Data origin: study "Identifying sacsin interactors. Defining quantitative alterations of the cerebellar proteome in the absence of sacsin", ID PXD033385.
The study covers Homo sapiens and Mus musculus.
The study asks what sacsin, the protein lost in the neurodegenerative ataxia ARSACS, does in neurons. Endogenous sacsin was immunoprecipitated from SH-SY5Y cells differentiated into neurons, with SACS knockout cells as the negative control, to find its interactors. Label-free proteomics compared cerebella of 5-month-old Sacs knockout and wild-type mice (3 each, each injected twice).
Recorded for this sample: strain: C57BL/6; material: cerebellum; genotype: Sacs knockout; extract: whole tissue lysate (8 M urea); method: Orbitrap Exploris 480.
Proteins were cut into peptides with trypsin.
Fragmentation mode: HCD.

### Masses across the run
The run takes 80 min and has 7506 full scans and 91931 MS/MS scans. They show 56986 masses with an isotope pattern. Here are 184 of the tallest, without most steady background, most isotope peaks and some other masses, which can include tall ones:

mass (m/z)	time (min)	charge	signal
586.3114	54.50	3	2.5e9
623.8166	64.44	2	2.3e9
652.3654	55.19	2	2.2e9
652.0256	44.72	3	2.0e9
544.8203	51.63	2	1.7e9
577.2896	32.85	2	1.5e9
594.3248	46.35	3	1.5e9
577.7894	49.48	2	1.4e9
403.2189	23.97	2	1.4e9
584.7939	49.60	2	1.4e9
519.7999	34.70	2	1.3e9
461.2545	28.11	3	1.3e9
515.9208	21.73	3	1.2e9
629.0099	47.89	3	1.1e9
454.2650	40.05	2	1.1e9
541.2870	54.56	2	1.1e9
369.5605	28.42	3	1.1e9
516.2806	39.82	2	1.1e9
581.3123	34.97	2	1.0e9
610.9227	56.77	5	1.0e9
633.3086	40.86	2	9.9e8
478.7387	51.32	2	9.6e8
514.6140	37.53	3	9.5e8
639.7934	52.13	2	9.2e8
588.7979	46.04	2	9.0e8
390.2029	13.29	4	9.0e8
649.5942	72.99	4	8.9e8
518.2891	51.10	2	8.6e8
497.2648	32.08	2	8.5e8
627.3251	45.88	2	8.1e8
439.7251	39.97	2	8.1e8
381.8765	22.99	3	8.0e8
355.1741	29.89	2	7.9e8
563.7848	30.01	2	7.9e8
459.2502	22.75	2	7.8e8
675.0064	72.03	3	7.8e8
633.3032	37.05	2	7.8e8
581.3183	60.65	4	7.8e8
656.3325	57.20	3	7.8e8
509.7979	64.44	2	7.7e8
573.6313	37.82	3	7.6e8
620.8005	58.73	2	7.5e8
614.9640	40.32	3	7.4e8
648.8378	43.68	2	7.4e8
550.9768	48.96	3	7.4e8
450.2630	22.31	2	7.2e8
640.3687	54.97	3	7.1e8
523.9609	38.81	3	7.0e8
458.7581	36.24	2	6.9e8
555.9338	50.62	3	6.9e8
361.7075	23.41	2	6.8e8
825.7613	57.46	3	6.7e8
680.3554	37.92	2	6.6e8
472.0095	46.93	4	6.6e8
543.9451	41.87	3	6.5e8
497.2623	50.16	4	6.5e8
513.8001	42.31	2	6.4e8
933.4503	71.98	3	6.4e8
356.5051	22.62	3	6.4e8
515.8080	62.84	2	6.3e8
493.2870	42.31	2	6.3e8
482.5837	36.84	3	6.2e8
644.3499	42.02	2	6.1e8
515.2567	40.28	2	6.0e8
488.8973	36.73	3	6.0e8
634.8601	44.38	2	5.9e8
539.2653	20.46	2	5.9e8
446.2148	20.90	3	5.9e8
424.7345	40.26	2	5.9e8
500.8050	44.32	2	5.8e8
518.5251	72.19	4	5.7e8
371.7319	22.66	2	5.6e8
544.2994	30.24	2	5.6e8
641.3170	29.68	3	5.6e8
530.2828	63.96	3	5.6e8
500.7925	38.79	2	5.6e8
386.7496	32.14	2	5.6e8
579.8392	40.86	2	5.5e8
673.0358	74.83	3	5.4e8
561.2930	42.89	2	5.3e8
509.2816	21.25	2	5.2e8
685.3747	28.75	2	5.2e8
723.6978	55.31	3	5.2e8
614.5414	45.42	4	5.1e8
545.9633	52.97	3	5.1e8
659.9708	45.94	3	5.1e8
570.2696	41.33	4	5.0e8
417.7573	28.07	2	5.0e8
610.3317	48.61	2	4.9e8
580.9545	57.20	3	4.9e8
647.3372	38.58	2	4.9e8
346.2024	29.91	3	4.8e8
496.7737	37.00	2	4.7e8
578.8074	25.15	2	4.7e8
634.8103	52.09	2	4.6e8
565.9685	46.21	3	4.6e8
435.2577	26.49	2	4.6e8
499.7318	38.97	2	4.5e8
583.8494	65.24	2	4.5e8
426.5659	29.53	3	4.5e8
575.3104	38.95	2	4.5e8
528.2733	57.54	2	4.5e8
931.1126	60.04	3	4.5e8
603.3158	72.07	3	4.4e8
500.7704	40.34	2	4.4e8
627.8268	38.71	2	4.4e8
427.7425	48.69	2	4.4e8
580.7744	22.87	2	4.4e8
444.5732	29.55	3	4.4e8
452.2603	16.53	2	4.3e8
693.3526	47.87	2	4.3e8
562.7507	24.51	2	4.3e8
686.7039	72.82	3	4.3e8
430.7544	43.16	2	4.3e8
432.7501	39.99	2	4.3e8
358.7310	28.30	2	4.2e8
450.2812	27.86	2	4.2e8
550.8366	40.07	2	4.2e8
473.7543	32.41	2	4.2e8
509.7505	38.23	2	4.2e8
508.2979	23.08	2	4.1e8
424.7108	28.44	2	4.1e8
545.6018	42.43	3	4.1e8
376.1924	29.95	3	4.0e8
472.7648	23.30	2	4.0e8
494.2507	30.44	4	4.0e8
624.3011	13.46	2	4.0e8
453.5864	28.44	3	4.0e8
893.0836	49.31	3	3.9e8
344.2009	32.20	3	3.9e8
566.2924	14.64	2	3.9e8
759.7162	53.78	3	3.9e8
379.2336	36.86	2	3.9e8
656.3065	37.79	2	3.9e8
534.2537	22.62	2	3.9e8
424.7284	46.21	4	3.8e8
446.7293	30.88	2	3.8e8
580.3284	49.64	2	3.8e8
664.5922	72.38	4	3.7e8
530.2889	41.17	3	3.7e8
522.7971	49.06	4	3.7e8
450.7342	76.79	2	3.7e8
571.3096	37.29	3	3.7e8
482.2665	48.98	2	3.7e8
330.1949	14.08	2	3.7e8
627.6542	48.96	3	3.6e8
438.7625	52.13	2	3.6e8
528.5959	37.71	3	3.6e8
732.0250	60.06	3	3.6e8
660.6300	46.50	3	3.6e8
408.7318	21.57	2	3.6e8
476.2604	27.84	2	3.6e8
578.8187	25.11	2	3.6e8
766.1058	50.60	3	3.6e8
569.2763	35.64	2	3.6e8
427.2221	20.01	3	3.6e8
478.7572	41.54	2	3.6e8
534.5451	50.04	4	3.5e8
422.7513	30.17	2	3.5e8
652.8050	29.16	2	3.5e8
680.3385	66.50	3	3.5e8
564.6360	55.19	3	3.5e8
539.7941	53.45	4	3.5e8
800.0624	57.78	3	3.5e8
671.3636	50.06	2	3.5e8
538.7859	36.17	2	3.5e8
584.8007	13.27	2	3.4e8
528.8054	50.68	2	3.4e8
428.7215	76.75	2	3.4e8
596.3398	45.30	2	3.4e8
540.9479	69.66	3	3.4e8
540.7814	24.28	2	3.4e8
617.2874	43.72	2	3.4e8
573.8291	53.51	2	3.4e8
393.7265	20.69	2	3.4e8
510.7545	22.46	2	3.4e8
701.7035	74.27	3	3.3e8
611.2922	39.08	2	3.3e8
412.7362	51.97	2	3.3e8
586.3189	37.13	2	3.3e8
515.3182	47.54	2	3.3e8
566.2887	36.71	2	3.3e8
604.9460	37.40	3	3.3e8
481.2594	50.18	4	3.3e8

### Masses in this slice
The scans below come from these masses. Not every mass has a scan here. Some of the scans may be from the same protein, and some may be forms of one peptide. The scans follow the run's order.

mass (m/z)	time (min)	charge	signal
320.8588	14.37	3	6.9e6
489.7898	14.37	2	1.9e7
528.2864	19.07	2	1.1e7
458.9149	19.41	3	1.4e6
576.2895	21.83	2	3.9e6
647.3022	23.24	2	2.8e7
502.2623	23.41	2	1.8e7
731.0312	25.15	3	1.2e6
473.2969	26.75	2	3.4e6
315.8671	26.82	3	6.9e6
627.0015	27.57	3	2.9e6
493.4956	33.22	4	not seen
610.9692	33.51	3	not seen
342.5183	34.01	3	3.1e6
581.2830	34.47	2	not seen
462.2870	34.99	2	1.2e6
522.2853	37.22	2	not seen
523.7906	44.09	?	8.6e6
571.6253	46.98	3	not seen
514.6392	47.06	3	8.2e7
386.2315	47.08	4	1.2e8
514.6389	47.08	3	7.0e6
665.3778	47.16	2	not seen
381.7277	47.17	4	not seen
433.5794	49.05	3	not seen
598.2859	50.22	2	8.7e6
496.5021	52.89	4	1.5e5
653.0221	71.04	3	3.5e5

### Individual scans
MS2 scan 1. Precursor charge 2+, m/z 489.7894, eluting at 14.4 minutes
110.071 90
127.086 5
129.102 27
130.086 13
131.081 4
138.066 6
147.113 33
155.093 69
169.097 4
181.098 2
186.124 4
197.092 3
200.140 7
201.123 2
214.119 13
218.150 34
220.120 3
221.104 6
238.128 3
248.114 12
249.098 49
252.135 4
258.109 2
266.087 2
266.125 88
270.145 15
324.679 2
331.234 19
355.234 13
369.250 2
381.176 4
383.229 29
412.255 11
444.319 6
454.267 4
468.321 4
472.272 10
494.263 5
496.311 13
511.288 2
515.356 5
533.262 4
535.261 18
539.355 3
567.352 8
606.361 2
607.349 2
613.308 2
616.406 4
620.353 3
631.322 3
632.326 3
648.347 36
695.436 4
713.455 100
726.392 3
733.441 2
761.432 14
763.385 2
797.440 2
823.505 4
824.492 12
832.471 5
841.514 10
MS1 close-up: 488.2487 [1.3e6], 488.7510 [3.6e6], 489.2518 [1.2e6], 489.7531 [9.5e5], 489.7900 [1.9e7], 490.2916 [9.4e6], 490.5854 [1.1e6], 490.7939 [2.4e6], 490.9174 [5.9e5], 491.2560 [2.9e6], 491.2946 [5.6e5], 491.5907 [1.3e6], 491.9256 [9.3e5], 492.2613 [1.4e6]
Peptide: HQPTAIIAK (99%)
Protein: Transketolase (Tkt, P40142)
Ions assigned: 147.11: y1 +K, 218.15: y2 +A, 331.23: y3 +I, 444.32: y4 +I, 515.36: y5 +A, 616.41: y6 +T, 713.46: y7 +P, 841.51: y8 +Q, 266.13: b2 +HQ, 535.26: b5 +PTA, 648.35: b6 +I, 324.68: b6++, 761.43: b7 +I, 832.47: b8 +A, 129.10: y1-H2O, 130.09: y1-NH3, 200.14: y2-H2O, 201.12: y2-NH3, 823.51: y8-H2O, 824.49: y8-NH3, 412.26: y8-H2O++, 248.11: b2-H2O, 249.10: b2-NH3, 631.32: b6-NH3, 238.13: a2, 620.35: a6, 733.44: a7, 252.14: PTA-H2O internal, 270.15: PTA internal, 369.25: AIIA internal, 383.23: PTAI internal, 496.31: PTAII internal, 567.35: PTAIIA internal, 110.07: Imm-H

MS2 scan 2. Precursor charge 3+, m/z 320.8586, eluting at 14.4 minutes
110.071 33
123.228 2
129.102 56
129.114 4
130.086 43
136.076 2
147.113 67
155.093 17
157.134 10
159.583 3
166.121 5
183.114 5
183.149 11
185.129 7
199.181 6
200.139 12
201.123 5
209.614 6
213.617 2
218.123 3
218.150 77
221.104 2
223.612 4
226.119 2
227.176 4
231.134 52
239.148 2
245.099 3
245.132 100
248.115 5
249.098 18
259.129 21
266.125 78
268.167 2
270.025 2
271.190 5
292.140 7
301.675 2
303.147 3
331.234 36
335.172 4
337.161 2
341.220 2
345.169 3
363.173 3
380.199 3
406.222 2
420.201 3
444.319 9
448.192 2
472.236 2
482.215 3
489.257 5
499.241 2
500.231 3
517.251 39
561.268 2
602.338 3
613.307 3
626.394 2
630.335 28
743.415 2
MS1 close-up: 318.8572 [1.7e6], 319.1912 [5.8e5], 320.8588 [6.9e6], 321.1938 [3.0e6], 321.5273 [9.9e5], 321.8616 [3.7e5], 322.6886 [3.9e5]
Compared with scan 1, this peptide measures about 18.01 Da lighter. The peaks in common include that scan's b2, y1, y2, y3 and y4. Shifted by that mass: scan 1's b5 to 517.25, b6 to 630.34, b7 to 743.42.
Peptide: HQPT(-h2o)AIIAK (90%)
Protein: Transketolase (Tkt, P40142)
Ions assigned: 147.11: y1 +K, 218.15: y2 +A, 331.23: y3 +I, 166.12: y3++, 444.32: y4 +I, 266.13: b2 +HQ, 363.17: b3 +P, 223.61: b4++ +T(-h2o), 517.25: b5 +A, 259.13: b5++, 630.34: b6 +I, 743.42: b7 +I, 129.10: y1-H2O, 130.09: y1-NH3, 200.14: y2-H2O, 201.12: y2-NH3, 248.12: b2-H2O, 249.10: b2-NH3, 345.17: b3-H2O, 499.24: b5-H2O, 613.31: b6-NH3, 489.26: a5, 602.34: a6, 157.13: AI-CO internal, 185.13: AI internal, 199.18: II-CO internal, 226.12: QP internal, 227.18: II internal, 268.17: T(-h2o)AI internal, 110.07: Imm-H

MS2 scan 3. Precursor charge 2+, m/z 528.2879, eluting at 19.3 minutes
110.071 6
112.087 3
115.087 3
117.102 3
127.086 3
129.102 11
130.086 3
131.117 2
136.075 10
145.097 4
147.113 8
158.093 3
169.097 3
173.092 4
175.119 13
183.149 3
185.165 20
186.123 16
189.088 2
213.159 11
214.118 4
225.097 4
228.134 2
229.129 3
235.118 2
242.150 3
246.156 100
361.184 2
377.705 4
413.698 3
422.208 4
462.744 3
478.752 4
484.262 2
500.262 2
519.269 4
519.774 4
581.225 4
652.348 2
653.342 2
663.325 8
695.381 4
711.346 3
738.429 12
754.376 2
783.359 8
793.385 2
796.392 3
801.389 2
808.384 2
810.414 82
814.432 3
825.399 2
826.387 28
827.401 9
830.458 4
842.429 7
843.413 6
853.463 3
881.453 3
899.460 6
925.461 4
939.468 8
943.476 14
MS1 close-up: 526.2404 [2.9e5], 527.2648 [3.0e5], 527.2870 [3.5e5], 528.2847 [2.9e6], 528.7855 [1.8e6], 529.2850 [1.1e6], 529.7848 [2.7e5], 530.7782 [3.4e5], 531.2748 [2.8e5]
Peptide: VLYYRDAR (90%)
Protein: Proteasome subunit beta type-4 (Psmb4, P99026)
Ions assigned: 175.12: y1 +R, 246.16: y2 +A, 361.18: y3 +D, 843.41: y6 +YYR, 422.21: y6++, 478.75: y7++ +L, 213.16: b2 +VL, 695.38: b5 +YYR, 810.41: b6 +D, 881.45: b7 +A, 158.09: y1-NH3, 229.13: y2-NH3, 500.26: y4-NH3, 663.33: y5-NH3, 825.40: y6-H2O, 826.39: y6-NH3, 413.70: y6-NH3++, 939.47: y7-NH3, 793.39: b6-NH3, 185.17: a2, 519.77: p-NH3++, 112.09: Imm-R-NH3, 136.08: Imm-Y

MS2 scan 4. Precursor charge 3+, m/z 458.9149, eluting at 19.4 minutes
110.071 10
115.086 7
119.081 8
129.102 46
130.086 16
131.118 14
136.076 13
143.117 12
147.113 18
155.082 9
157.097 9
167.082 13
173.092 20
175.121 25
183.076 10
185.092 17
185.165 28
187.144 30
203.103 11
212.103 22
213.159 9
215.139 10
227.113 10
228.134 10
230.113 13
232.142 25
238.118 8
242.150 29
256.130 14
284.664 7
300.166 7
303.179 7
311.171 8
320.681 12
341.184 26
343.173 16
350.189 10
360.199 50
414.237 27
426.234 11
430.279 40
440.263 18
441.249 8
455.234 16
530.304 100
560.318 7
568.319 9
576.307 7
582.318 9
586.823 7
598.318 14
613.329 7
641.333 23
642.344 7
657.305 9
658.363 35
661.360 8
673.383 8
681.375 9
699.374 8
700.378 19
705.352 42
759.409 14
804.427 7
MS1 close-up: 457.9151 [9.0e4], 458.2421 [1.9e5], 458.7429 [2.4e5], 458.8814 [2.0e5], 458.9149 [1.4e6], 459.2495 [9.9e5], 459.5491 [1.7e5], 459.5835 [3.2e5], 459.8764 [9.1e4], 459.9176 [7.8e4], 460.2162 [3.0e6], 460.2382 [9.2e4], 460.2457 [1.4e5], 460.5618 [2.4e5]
Peptide: IQTTATTQAVQGR (99%)
Protein: Neurobeachin (Nbea, Q9EPN1)
Ions assigned: 175.12: y1 +R, 232.14: y2 +G, 360.20: y3 +Q, 530.30: y5 +AV, 658.36: y6 +Q, 759.41: y7 +T, 242.15: b2 +IQ, 343.17: y3-NH3, 641.33: y6-NH3, 426.23: b4-H2O, 598.32: b6-H2O, 699.37: b7-H2O

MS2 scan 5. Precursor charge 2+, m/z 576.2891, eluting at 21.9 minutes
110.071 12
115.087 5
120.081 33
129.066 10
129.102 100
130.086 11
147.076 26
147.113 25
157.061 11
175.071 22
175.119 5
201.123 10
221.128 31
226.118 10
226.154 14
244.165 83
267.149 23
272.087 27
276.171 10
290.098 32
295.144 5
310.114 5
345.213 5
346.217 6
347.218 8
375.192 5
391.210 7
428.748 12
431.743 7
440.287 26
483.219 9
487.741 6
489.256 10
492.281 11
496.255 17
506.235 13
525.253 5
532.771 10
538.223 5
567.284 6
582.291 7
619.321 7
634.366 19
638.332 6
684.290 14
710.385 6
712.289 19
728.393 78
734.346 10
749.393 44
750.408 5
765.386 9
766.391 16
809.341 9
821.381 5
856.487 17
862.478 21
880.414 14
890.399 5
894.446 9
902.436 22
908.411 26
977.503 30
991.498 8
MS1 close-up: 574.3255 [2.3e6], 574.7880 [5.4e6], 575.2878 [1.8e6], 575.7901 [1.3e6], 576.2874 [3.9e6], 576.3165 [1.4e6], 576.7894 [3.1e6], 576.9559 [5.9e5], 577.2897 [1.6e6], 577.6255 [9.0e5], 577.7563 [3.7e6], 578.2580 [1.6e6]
Peptide: SSDLDGHPVPK (99%)
Protein: Transketolase (Tkt, P40142)
Ions assigned: 147.11: y1 +K, 244.17: y2 +P, 440.29: y4 +PV, 634.37: y6 +GH, 749.39: y7 +D, 862.48: y8 +L, 431.74: y8++, 977.50: y9 +D, 489.26: y9++, 532.77: y10++ +S, 175.07: b2 +SS, 290.10: b3 +D, 712.29: b7, 809.34: b8 +P, 908.41: b9 +V, 129.10: y1-H2O, 130.09: y1-NH3, 226.15: y2-H2O, 157.06: b2-H2O, 272.09: b3-H2O, 890.40: b9-H2O, 147.08: a2, 684.29: a7, 880.41: a9, 567.28: p-H2O++, 310.11: DGH internal, 391.21: GHPV internal, 110.07: Imm-H

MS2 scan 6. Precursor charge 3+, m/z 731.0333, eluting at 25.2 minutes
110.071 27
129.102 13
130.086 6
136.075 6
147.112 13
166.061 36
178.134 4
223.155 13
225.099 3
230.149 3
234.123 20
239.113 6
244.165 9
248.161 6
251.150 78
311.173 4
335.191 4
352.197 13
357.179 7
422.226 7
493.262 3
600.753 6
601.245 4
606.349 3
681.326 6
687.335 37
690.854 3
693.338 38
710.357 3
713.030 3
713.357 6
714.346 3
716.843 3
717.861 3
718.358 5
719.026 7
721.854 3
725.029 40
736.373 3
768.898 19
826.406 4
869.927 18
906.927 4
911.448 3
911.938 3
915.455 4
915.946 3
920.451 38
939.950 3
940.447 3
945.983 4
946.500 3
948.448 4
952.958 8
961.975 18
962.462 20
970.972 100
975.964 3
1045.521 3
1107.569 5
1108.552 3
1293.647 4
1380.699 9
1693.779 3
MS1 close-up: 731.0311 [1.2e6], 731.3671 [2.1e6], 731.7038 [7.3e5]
Peptide: IHTTSDGVSSVSERELASSTK (99%)
Protein: Neurobeachin (Nbea, Q9EPN1)
Ions assigned: 147.11: y1 +K, 248.16: y2 +T, 335.19: y3 +S, 422.23: y4 +S, 493.26: y5 +A, 606.35: y6 +L, 1107.57: y10, 1293.65: y12 +SV, 1380.70: y13 +S, 690.85: y13++, 768.90: y15++ +GV, 826.41: y16++ +D, 869.93: y17++ +S, 920.45: y18++ +T, 970.97: y19++ +T, 693.34: y20+++ +H, 251.15: b2 +IH, 352.20: b3 +T, 129.10: y1-H2O, 130.09: y1-NH3, 230.15: y2-H2O, 718.36: y7-NH3, 911.45: y18-H2O++, 911.94: y18-NH3++, 961.98: y19-H2O++, 962.46: y19-NH3++, 223.16: a2, 725.03: p-H2O+++, 239.11: HT internal, 110.07: Imm-H

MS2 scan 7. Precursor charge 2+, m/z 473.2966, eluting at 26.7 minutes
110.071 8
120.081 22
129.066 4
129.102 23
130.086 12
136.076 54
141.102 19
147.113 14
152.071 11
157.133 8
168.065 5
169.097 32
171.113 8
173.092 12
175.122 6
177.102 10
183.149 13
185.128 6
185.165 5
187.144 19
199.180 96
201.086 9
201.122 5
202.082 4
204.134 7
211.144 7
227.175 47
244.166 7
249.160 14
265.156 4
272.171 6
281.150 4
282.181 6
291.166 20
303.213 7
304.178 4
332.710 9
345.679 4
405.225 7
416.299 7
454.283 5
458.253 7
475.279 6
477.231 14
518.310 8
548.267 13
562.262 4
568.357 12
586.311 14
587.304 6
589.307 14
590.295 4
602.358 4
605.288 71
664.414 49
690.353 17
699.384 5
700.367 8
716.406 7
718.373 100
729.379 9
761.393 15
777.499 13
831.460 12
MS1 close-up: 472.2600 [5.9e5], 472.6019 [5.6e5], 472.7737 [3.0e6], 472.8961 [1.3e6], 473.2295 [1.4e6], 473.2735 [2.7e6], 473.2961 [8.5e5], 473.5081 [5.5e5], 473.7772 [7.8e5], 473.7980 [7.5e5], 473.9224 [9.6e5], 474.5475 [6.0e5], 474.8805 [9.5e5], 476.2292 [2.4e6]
Peptide: APLPLGHIK (99%)
Protein: Leukotriene A-4 hydrolase (Lta4h, P24527)
Ions assigned: 147.11: y1 +K, 664.41: y6, 332.71: y6++, 777.50: y7 +L, 169.10: b2 +AP, 282.18: b3 +L, 129.10: y1-H2O, 130.09: y1-NH3, 141.10: a2, 110.07: Imm-H

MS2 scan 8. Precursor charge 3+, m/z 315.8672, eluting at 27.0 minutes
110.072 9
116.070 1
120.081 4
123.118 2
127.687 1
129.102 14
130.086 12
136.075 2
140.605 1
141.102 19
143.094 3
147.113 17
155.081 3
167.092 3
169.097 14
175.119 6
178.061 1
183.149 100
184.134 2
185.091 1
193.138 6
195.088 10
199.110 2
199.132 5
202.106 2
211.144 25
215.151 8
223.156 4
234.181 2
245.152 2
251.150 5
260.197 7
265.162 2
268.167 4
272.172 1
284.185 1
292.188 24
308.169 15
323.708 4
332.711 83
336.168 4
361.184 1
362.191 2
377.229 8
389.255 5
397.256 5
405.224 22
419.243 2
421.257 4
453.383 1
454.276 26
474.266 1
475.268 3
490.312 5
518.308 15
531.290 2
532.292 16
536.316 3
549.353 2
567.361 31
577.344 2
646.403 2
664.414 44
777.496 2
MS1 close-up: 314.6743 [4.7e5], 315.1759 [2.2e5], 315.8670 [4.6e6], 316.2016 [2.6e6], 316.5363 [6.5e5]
The same neutral mass as scan 7, at another charge and at about the same time. Recurring here: that scan's b2, y1, y6, y6++ and y7.
Peptide: APLPLGHIK (99%)
Protein: Leukotriene A-4 hydrolase (Lta4h, P24527)
Ions assigned: 147.11: y1 +K, 260.20: y2 +I, 397.26: y3 +H, 199.13: y3++, 454.28: y4 +G, 567.36: y5 +L, 284.19: y5++, 664.41: y6 +P, 332.71: y6++, 777.50: y7 +L, 389.26: y7++, 292.19: y8+++ +P, 169.10: b2 +AP, 129.10: y1-H2O, 130.09: y1-NH3, 141.10: a2, 167.09: GH-CO internal, 183.15: PL-CO internal, 195.09: GH internal, 211.14: PL internal, 223.16: HI-CO internal, 251.15: HI internal, 268.17: PLG internal, 308.17: LGH internal, 405.22: PLGH internal, 421.26: LGHI internal, 518.31: PLGHI internal, 110.07: Imm-H

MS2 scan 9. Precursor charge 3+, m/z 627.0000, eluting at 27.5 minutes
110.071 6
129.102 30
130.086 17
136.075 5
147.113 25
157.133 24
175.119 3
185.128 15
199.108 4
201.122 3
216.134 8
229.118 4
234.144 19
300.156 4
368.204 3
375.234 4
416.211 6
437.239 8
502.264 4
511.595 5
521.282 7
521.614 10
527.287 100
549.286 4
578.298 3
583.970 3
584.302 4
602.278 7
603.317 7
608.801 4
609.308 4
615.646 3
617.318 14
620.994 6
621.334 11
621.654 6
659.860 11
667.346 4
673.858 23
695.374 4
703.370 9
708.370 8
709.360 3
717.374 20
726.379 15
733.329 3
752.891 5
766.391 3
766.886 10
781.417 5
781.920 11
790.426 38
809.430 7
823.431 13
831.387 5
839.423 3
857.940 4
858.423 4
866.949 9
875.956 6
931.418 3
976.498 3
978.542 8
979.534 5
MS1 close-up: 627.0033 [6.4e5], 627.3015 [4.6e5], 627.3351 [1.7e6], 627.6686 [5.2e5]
Peptide: ALDPRNPHNDRFVLSK (99%)
Protein: Transketolase (Tkt, P40142)
Ions assigned: 147.11: y1 +K, 234.14: y2 +S, 375.23: y6++, 978.54: y8 +ND, 790.43: y13++, 527.29: y13+++, 185.13: b2 +AL, 300.16: b3 +D, 667.35: b6 +PRN, 766.89: b13++, 823.43: b14++ +L, 866.95: b15++ +S, 129.10: y1-H2O, 130.09: y1-NH3, 216.13: y2-H2O, 781.42: y13-H2O++, 781.92: y13-NH3++, 839.42: y14-NH3++, 857.94: b15-H2O++, 858.42: b15-NH3++, 157.13: a2, 620.99: p-H2O+++, 621.33: p-NH3+++, 368.20: PRN internal, 110.07: Imm-H

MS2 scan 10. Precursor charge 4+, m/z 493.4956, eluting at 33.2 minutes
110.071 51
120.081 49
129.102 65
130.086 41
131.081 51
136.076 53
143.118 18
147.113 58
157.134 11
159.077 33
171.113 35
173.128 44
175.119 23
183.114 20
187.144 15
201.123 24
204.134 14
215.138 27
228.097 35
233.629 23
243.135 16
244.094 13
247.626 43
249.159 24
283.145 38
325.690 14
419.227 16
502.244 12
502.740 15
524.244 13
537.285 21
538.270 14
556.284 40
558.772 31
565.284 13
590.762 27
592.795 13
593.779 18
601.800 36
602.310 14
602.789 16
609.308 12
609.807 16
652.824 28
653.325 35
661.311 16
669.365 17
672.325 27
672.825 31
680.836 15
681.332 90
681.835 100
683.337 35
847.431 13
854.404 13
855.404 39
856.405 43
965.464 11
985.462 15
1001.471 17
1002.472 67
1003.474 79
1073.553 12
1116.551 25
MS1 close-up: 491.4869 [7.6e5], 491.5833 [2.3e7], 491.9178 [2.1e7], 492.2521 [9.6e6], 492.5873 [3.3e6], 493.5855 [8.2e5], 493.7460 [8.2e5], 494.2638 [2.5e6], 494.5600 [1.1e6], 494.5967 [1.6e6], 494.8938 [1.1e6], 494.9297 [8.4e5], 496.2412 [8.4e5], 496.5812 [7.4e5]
Peptide: REAHAILPM(ox)QFHSFDR (90%)
Protein: Neurobeachin (Nbea, Q9EPN1)
Ions assigned: 175.12: y1 +R, 524.24: y4 +SFD, 661.31: y5 +H, 590.76: y9++, 247.63: b4++, 565.28: b5 +A, 283.15: b5++, 537.29: a5, 110.07: Imm-H, 120.08: Imm-F

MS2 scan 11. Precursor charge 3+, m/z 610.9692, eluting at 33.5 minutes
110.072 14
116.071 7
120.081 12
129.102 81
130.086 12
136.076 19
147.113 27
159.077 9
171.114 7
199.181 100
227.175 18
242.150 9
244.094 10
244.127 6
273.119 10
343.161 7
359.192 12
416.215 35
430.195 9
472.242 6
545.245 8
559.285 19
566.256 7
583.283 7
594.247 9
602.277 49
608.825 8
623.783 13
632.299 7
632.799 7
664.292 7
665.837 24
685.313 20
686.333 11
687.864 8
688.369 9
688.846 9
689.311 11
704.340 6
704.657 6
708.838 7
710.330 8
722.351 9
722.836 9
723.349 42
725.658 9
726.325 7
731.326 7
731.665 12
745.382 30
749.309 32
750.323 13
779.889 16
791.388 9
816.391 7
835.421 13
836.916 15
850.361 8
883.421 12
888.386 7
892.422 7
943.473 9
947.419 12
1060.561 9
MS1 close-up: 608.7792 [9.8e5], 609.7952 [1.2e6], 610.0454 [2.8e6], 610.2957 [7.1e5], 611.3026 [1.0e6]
Peptide: ASNIDNVVLDEDRSGAR (90%)
Protein: Transcription elongation factor SPT5 (Supt5h, O55201)
Ions assigned: 559.29: y10++, 608.83: y11++ +V, 665.84: y12++ +N, 723.35: y13++ +D, 779.89: y14++ +I, 836.92: y15++ +N, 159.08: b2 +AS, 273.12: b3 +N, 888.39: y8-NH3

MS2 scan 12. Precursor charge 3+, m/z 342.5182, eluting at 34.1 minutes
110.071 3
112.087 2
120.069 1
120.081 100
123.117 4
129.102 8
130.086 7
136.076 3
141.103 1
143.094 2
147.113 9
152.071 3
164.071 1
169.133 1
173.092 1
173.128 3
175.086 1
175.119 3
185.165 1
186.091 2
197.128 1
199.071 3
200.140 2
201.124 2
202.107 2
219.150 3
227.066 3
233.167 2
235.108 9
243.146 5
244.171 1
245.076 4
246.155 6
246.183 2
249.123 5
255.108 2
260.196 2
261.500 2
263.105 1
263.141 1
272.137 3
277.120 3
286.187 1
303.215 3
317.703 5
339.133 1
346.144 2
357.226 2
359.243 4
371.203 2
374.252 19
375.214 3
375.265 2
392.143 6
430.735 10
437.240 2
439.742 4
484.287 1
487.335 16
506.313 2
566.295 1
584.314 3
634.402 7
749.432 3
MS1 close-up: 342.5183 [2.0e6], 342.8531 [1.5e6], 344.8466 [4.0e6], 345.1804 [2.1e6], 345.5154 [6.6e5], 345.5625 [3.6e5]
Peptide: FEDFLARK (99%)
Protein: 2-oxoglutarate dehydrogenase-like, mitochondrial (Ogdhl, B2RXT3)
Ions assigned: 147.11: y1 +K, 303.22: y2 +R, 374.25: y3 +A, 487.34: y4 +L, 244.17: y4++, 634.40: y5 +F, 317.70: y5++, 749.43: y6 +D, 375.21: y6++, 439.74: y7++ +E, 277.12: b2 +FE, 392.14: b3 +D, 129.10: y1-H2O, 130.09: y1-NH3, 286.19: y2-NH3, 357.23: y3-NH3, 430.74: y7-H2O++, 249.12: a2, 227.07: ED-H2O internal, 235.11: DF-CO internal, 245.08: ED internal, 263.11: DF internal, 112.09: Imm-R-NH3, 120.08: Imm-F

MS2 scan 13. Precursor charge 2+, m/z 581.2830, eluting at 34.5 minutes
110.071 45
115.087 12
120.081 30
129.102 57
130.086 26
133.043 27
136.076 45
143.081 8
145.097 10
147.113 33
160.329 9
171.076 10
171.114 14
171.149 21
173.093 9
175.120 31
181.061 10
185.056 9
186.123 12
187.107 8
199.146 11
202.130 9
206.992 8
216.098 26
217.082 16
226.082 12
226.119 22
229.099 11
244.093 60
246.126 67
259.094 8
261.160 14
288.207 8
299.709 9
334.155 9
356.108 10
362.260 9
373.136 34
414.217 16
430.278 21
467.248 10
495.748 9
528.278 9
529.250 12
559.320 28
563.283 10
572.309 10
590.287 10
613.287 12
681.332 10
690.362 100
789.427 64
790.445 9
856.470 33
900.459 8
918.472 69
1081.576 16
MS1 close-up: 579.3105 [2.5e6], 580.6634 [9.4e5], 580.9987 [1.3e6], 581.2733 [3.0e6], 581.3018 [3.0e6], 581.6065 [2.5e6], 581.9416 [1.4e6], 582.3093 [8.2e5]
Peptide: NEEVMEAALR (99%)
Protein: Diacylglycerol kinase theta (Dgkq, Q6P5E8)
Ions assigned: 175.12: y1 +R, 288.21: y2 +L, 430.28: y4 +AA, 559.32: y5 +E, 690.36: y6 +M, 789.43: y7 +V, 918.47: y8 +E, 244.09: b2 +NE, 373.14: b3 +E, 900.46: y8-H2O, 226.08: b2-H2O, 356.11: b3-NH3, 216.10: a2

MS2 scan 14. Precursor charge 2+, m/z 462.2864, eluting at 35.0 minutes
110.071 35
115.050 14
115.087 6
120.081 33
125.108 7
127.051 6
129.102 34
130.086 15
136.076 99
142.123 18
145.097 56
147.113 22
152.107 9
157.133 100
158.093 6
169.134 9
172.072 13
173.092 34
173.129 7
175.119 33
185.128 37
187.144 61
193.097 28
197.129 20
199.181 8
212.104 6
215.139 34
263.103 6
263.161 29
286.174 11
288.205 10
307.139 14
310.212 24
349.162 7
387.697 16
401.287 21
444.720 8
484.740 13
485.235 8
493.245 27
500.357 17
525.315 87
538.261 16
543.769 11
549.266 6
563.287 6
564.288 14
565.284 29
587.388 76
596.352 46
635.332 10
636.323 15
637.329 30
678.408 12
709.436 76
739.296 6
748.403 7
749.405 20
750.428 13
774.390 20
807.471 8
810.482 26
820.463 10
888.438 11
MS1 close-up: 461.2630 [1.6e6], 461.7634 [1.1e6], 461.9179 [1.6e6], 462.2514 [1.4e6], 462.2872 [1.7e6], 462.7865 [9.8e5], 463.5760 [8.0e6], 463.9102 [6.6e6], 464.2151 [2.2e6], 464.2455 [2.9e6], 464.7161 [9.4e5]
Peptide: LTLAPVGPR (99%)
Protein: Phosphatidylinositol 4,5-bisphosphate 5-phosphatase A (Inpp5j, P59644)
Ions assigned: 175.12: y1 +R, 525.32: y5, 263.16: y5++, 596.35: y6 +A, 709.44: y7 +L, 810.48: y8 +T, 215.14: b2 +LT, 158.09: y1-NH3, 197.13: b2-H2O, 310.21: b3-H2O, 187.14: a2, 286.17: TLA internal

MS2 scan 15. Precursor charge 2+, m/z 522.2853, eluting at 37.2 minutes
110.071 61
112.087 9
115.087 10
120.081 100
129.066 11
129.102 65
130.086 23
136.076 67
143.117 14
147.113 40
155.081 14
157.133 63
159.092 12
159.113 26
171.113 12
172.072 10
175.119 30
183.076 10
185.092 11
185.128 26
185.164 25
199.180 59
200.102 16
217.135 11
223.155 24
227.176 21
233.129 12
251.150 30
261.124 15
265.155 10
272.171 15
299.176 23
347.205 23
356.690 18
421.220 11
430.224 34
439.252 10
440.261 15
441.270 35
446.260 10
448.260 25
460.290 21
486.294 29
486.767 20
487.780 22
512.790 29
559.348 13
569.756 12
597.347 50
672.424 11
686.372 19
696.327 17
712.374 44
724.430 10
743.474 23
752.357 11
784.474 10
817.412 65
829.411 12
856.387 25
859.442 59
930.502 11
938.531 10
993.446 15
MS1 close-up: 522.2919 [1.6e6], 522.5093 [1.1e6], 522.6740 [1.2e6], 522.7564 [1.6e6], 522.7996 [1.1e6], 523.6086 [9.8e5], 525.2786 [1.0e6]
Peptide: ALFDHLTAR (99%)
Protein: Lysophospholipase D GDPD1 (Gdpd1, Q9CRY7)
Ions assigned: 175.12: y1 +R, 347.21: y3 +TA, 460.29: y4 +L, 597.35: y5 +H, 299.18: y5++, 712.37: y6 +D, 356.69: y6++, 859.44: y7 +F, 430.22: y7++, 486.77: y8++ +L, 185.13: b2 +AL, 421.22: y7-H2O++, 157.13: a2, 110.07: Imm-H, 112.09: Imm-R-NH3, 120.08: Imm-F

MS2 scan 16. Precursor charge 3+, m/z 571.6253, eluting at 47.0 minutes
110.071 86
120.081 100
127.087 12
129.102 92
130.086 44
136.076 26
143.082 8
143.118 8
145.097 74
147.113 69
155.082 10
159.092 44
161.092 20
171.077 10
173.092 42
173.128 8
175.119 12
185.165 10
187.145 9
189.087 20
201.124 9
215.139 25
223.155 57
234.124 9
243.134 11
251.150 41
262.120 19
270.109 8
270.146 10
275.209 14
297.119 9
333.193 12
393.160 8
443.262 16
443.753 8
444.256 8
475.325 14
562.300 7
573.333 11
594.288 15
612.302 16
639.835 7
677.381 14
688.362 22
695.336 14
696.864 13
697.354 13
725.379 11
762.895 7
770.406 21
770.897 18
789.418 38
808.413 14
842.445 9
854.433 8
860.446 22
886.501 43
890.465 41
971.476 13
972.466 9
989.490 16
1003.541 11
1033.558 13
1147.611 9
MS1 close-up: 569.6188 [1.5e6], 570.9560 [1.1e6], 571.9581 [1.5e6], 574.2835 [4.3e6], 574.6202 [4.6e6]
Peptide: TSVMFNFPDQATVKK (99%)
Protein: Neurobeachin (Nbea, Q9EPN1)
Ions assigned: 147.11: y1 +K, 275.21: y2 +K, 475.33: y4 +TV, 886.50: y8, 443.75: y8++, 1147.61: y10 +NF, 762.90: y13++ +VMF, 189.09: b2 +TS, 129.10: y1-H2O, 130.09: y1-NH3, 171.08: b2-H2O, 270.15: b3-H2O, 161.09: a2, 393.16: MFN internal, 612.30: PDQATV internal, 120.08: Imm-F, 444.26: y8++ iso1
Another precursor seems to contribute: HITVEDLWK, 2+, precursor 570.81. Ions: 251.15: b2, 333.19: y2, 695.34: b6, 789.42: y6, 890.47: y7, 1003.54: y8

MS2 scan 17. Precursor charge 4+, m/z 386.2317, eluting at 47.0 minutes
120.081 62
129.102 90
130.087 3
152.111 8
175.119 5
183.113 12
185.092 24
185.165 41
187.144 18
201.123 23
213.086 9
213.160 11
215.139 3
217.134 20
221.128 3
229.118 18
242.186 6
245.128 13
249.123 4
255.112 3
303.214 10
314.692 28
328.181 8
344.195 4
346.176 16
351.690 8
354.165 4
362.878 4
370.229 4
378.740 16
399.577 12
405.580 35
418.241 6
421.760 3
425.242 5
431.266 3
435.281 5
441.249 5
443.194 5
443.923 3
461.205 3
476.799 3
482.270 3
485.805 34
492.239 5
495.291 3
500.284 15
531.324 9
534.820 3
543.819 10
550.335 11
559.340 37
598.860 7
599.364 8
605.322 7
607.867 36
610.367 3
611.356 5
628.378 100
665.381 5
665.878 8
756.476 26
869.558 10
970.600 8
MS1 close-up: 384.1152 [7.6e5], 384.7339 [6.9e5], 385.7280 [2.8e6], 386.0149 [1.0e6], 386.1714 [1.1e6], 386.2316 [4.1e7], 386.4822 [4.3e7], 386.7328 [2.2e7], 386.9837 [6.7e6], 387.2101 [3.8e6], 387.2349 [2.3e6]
Peptide: VLDPFTIKPLDRK (99%)
Protein: Transketolase (Tkt, P40142)
Ions assigned: 303.21: y2 +RK, 152.11: y2++, 418.24: y3 +D, 531.32: y4 +L, 628.38: y5 +P, 314.69: y5++, 756.48: y6 +K, 378.74: y6++, 869.56: y7 +I, 435.28: y7++, 970.60: y8 +T, 485.81: y8++, 559.34: y9++ +F, 607.87: y10++ +P, 405.58: y10+++, 665.38: y11++ +D, 443.92: y11+++, 213.16: b2 +VL, 425.24: b4 +DP, 129.10: y1-H2O, 130.09: y1-NH3, 610.37: y5-H2O, 611.36: y5-NH3, 370.23: y6-NH3++, 476.80: y8-H2O++, 550.34: y9-H2O++, 598.86: y10-H2O++, 185.17: a2, 185.09: DP-CO internal, 187.14: TI-CO internal, 201.12: LD-CO internal, 213.09: DP internal, 215.14: TI internal, 217.13: PF-CO internal, 221.13: FT-CO internal, 229.12: LD internal, 242.19: IK internal, 245.13: PF internal, 249.12: FT internal, 346.18: PFT internal, 461.21: DPFT internal, 482.27: PLDR internal, 120.08: Imm-F, 599.36: y10-H2O++ iso1, 665.88: y11++ iso1

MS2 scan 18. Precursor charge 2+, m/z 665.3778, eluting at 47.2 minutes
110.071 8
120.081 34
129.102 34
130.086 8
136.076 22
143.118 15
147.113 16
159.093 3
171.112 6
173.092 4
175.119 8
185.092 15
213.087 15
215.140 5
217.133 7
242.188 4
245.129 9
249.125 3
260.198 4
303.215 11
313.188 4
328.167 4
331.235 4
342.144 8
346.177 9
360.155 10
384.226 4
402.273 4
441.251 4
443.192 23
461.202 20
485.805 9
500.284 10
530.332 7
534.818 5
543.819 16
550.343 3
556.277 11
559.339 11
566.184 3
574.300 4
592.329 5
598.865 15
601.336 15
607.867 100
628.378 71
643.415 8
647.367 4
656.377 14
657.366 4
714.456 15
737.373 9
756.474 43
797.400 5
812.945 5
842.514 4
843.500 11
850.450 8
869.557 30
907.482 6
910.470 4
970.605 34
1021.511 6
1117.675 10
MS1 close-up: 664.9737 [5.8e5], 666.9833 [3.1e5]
Compared with scan 17, this peptide measures about 212.16 Da lighter. The peaks in common include that scan's y2, y5, y6, y7, y8, y8++, y9++ and y10++. Shifted by that mass: that scan's b4 to 213.09 (b2 here).
Peptide: DPFTIKPLDRK (99%)
Protein: Transketolase (Tkt, P40142)
Ions assigned: 147.11: y1 +K, 303.22: y2 +R, 628.38: y5 +PLD, 756.47: y6 +K, 869.56: y7 +I, 970.61: y8 +T, 485.81: y8++, 1117.68: y9 +F, 559.34: y9++, 607.87: y10++ +P, 213.09: b2 +DP, 360.16: b3 +F, 461.20: b4 +T, 592.33: b10++, 129.10: y1-H2O, 130.09: y1-NH3, 598.87: y10-H2O++, 342.14: b3-H2O, 443.19: b4-H2O, 556.28: b5-H2O, 185.09: a2, 656.38: p-H2O++, 215.14: TI internal, 217.13: PF-CO internal, 242.19: IK internal, 245.13: PF internal, 249.13: FT internal, 328.17: PFT-H2O internal, 346.18: PFT internal, 120.08: Imm-F

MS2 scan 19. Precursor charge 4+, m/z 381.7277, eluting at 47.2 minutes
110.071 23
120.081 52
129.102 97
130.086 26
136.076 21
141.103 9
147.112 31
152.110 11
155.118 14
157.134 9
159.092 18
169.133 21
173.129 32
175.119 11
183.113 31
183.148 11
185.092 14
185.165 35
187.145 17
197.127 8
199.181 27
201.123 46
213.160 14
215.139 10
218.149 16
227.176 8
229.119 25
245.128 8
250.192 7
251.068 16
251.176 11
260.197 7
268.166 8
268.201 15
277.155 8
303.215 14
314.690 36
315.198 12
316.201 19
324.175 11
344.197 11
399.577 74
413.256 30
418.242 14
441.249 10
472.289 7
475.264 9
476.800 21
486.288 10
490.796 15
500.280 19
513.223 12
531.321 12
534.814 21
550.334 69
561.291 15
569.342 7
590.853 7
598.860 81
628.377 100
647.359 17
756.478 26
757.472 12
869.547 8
Compared with scan 17, this peptide measures about 18.02 Da lighter. The peaks in common include that scan's y2, y2++, y3, y4, y5, y5++, y6 and y7. Shifted by that mass, divided by the ion's charge: scan 17's y8++ to 476.80, y9++ to 550.33, y10++ to 598.86, y10+++ to 399.58.
Peptide: VLDPFT(-h2o)IKPLDRK (90%)
Protein: Transketolase (Tkt, P40142)
Ions assigned: 147.11: y1 +K, 303.22: y2 +R, 152.11: y2++, 418.24: y3 +D, 531.32: y4 +L, 628.38: y5 +P, 314.69: y5++, 756.48: y6 +K, 869.55: y7 +I, 476.80: y8++ +T(-h2o), 550.33: y9++ +F, 598.86: y10++ +P, 399.58: y10+++, 213.16: b2 +VL, 129.10: y1-H2O, 130.09: y1-NH3, 185.17: a2, 169.13: T(-h2o)I-CO internal, 197.13: T(-h2o)I internal, 201.12: LD-CO internal, 229.12: LD internal, 245.13: PF internal, 344.20: FT(-h2o)I internal, 441.25: PFT(-h2o)I internal, 472.29: FT(-h2o)IK internal, 569.34: PFT(-h2o)IK internal, 120.08: Imm-F

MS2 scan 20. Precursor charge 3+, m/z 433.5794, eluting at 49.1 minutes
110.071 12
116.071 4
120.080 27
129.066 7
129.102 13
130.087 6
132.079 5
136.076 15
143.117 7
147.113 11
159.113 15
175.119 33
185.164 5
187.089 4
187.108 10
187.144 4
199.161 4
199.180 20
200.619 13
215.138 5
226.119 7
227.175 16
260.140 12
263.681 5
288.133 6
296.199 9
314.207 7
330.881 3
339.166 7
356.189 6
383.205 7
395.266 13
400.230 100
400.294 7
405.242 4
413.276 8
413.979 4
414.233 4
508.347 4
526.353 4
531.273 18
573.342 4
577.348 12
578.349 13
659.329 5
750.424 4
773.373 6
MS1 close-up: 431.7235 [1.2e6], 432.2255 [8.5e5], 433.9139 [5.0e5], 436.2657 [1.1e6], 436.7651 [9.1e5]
Peptide: LLSVLNQMPQR (99%)
Protein: Neurobeachin (Nbea, Q9EPN1)
Ions assigned: 175.12: y1 +R, 400.23: y3 +PQ, 200.62: y3++, 531.27: y4 +M, 659.33: y5 +Q, 773.37: y6 +N, 227.18: b2 +LL, 314.21: b3 +S, 413.28: b4 +V, 383.21: y3-NH3, 296.20: b3-H2O, 395.27: b4-H2O, 508.35: b5-H2O, 199.18: a2, 159.11: SV-CO internal, 187.11: SV internal, 226.12: PQ internal, 356.19: LNQ internal, 414.23: SVLN internal

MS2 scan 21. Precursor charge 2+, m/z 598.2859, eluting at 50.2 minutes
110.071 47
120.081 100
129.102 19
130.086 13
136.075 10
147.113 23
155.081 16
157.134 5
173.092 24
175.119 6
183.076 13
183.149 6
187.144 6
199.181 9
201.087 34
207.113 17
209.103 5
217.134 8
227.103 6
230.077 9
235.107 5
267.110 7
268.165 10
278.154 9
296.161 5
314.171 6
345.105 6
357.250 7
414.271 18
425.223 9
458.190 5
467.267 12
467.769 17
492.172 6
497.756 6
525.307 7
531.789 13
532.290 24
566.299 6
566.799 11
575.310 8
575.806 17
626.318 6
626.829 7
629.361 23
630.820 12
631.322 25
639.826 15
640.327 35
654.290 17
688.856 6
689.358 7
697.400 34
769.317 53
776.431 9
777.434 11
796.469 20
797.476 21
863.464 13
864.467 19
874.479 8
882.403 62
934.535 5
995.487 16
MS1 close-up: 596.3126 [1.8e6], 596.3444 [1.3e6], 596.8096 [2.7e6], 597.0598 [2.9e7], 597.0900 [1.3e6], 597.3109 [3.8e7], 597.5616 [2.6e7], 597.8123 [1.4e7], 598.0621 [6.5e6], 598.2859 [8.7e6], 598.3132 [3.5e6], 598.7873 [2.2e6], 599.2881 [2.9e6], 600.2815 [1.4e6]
Peptide: EAILDNDFMK (99%)
Protein: cGMP-dependent protein kinase 1 (Prkg1, P0C605)
Ions assigned: 147.11: y1 +K, 278.15: y2 +M, 425.22: y3 +F, 654.29: y5 +ND, 769.32: y6 +D, 882.40: y7 +L, 995.49: y8 +I, 201.09: b2 +EA, 314.17: b3 +I, 129.10: y1-H2O, 130.09: y1-NH3, 183.08: b2-H2O, 296.16: b3-H2O, 173.09: a2, 345.11: DND internal, 458.19: LDND internal, 492.17: DNDF internal, 120.08: Imm-F
Another precursor seems to contribute: IRGAALDVHESEPFSFSQGPLK, 4+, precursor 597.06. Ions: 357.25: y3, 414.27: y4, 629.36: y6, 697.40: b7, 776.43: y7, 796.47: b8, 863.46: y8

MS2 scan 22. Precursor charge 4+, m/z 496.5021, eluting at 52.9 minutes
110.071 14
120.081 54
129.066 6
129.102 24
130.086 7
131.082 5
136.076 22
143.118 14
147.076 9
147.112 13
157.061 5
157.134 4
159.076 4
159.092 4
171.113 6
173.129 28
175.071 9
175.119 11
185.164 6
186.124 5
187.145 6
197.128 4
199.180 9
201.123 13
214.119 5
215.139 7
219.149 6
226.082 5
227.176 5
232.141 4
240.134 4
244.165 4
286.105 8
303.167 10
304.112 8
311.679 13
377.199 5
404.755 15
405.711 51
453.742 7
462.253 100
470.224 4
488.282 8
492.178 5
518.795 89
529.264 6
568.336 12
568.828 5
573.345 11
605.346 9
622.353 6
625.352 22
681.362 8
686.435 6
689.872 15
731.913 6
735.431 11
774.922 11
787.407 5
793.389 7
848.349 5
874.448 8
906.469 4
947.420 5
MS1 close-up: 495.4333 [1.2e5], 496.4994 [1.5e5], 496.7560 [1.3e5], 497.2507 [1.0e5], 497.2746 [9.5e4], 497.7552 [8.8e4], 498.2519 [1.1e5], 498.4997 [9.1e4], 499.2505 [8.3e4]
Peptide: SSEMGIENVILGMPHRGR (99%)
Protein: 2-oxoglutarate dehydrogenase-like, mitochondrial (Ogdhl, B2RXT3)
Ions assigned: 175.12: y1 +R, 232.14: y2 +G, 130.09: y3+++ +R, 622.35: y5 +PH, 311.68: y5++, 377.20: y6++ +M, 405.71: y7++ +G, 462.25: y8++ +L, 518.80: y9++ +I, 568.34: y10++ +V, 625.35: y11++ +N, 689.87: y12++ +E, 774.92: y14++ +GI, 175.07: b2 +SS, 304.11: b3 +E, 492.18: b5 +MG, 848.35: b8 +IEN, 947.42: b9 +V, 303.17: y5-NH3++, 793.39: y7-NH3, 906.47: y8-NH3, 453.74: y8-NH3++, 681.36: y12-NH3++, 157.06: b2-H2O, 286.11: b3-H2O, 147.08: a2, 143.12: GI-CO internal, 171.11: GI internal, 186.12: NV-CO internal, 199.18: IL-CO internal, 214.12: NV internal, 227.18: IL internal, 110.07: Imm-H

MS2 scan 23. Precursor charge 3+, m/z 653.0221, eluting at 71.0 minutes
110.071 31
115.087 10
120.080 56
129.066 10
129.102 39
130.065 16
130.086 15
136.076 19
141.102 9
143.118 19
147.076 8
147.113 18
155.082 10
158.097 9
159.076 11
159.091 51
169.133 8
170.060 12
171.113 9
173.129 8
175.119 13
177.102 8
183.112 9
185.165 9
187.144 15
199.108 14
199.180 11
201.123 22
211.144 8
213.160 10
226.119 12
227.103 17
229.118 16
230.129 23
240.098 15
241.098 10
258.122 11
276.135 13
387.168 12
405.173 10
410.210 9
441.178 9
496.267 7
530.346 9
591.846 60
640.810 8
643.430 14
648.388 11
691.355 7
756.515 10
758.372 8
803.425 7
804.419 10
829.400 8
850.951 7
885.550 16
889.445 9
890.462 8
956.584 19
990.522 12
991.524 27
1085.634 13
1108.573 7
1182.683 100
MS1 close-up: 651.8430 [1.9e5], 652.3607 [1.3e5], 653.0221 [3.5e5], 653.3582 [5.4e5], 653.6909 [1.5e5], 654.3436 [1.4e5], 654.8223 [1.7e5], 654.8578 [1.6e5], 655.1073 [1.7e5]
Peptide: WAEAGFLPEAELLNLRK (99%)
Protein: Transketolase (Tkt, P40142)
Ions assigned: 147.11: y1 +K, 530.35: y4 +NLR, 643.43: y5 +L, 756.52: y6 +L, 885.55: y7 +E, 956.58: y8 +A, 1085.63: y9 +E, 1182.68: y10 +P, 591.85: y10++, 648.39: y11++ +L, 258.12: b2 +WA, 387.17: b3 +E, 129.10: y1-H2O, 130.09: y1-NH3, 230.13: a2, 129.07: AG internal, 199.11: PE-CO internal, 211.14: LP internal, 227.10: PE internal, 276.14: AGF internal, 120.08: Imm-F, 159.09: Imm-W

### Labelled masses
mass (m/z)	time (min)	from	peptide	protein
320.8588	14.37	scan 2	HQPT(-h2o)AIIAK	Tkt
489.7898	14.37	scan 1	HQPTAIIAK	Tkt
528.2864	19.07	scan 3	VLYYRDAR	Psmb4
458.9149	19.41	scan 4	IQTTATTQAVQGR	Nbea
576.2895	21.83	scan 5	SSDLDGHPVPK	Tkt
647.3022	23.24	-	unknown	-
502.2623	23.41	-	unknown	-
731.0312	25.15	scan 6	IHTTSDGVSSVSERELASSTK	Nbea
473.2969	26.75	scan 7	APLPLGHIK	Lta4h
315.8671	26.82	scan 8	APLPLGHIK	Lta4h
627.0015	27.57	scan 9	ALDPRNPHNDRFVLSK	Tkt
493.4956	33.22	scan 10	REAHAILPM(ox)QFHSFDR	Nbea
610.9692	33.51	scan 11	ASNIDNVVLDEDRSGAR	Supt5h
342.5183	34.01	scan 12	FEDFLARK	Ogdhl
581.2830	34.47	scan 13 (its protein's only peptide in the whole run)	NEEVMEAALR	Dgkq (rests on one peptide)
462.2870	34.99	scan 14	LTLAPVGPR	Inpp5j
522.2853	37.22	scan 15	ALFDHLTAR	Gdpd1
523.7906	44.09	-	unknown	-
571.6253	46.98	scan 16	TSVMFNFPDQATVKK	Nbea
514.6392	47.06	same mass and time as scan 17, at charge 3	VLDPFTIKPLDRK	Tkt
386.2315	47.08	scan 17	VLDPFTIKPLDRK	Tkt
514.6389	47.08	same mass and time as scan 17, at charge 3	VLDPFTIKPLDRK	Tkt
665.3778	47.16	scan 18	DPFTIKPLDRK	Tkt
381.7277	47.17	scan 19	VLDPFT(-h2o)IKPLDRK	Tkt
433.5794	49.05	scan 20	LLSVLNQMPQR	Nbea
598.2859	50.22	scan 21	EAILDNDFMK	Prkg1
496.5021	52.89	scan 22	SSEMGIENVILGMPHRGR	Ogdhl
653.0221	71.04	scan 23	WAEAGFLPEAELLNLRK	Tkt

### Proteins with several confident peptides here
- Scans 1, 2, 5, 9, 17, 18, 19 and 23: 6 peptides of Transketolase (Tkt, P40142). These scans cover residues 60-75, 86-102, 104-114, 233-241 and 531-543 of its 623 residues.
- Scans 4, 6, 10, 16 and 20: 5 peptides of Neurobeachin (Nbea, Q9EPN1). These scans cover residues 206-216, 1200-1220, 1270-1282, 1764-1779 and 2225-2239 of its 2936 residues.
- Scans 12 and 22: 2 peptides of 2-oxoglutarate dehydrogenase-like, mitochondrial (Ogdhl, B2RXT3). These scans cover residues 251-258 and 284-301 of its 1010 residues.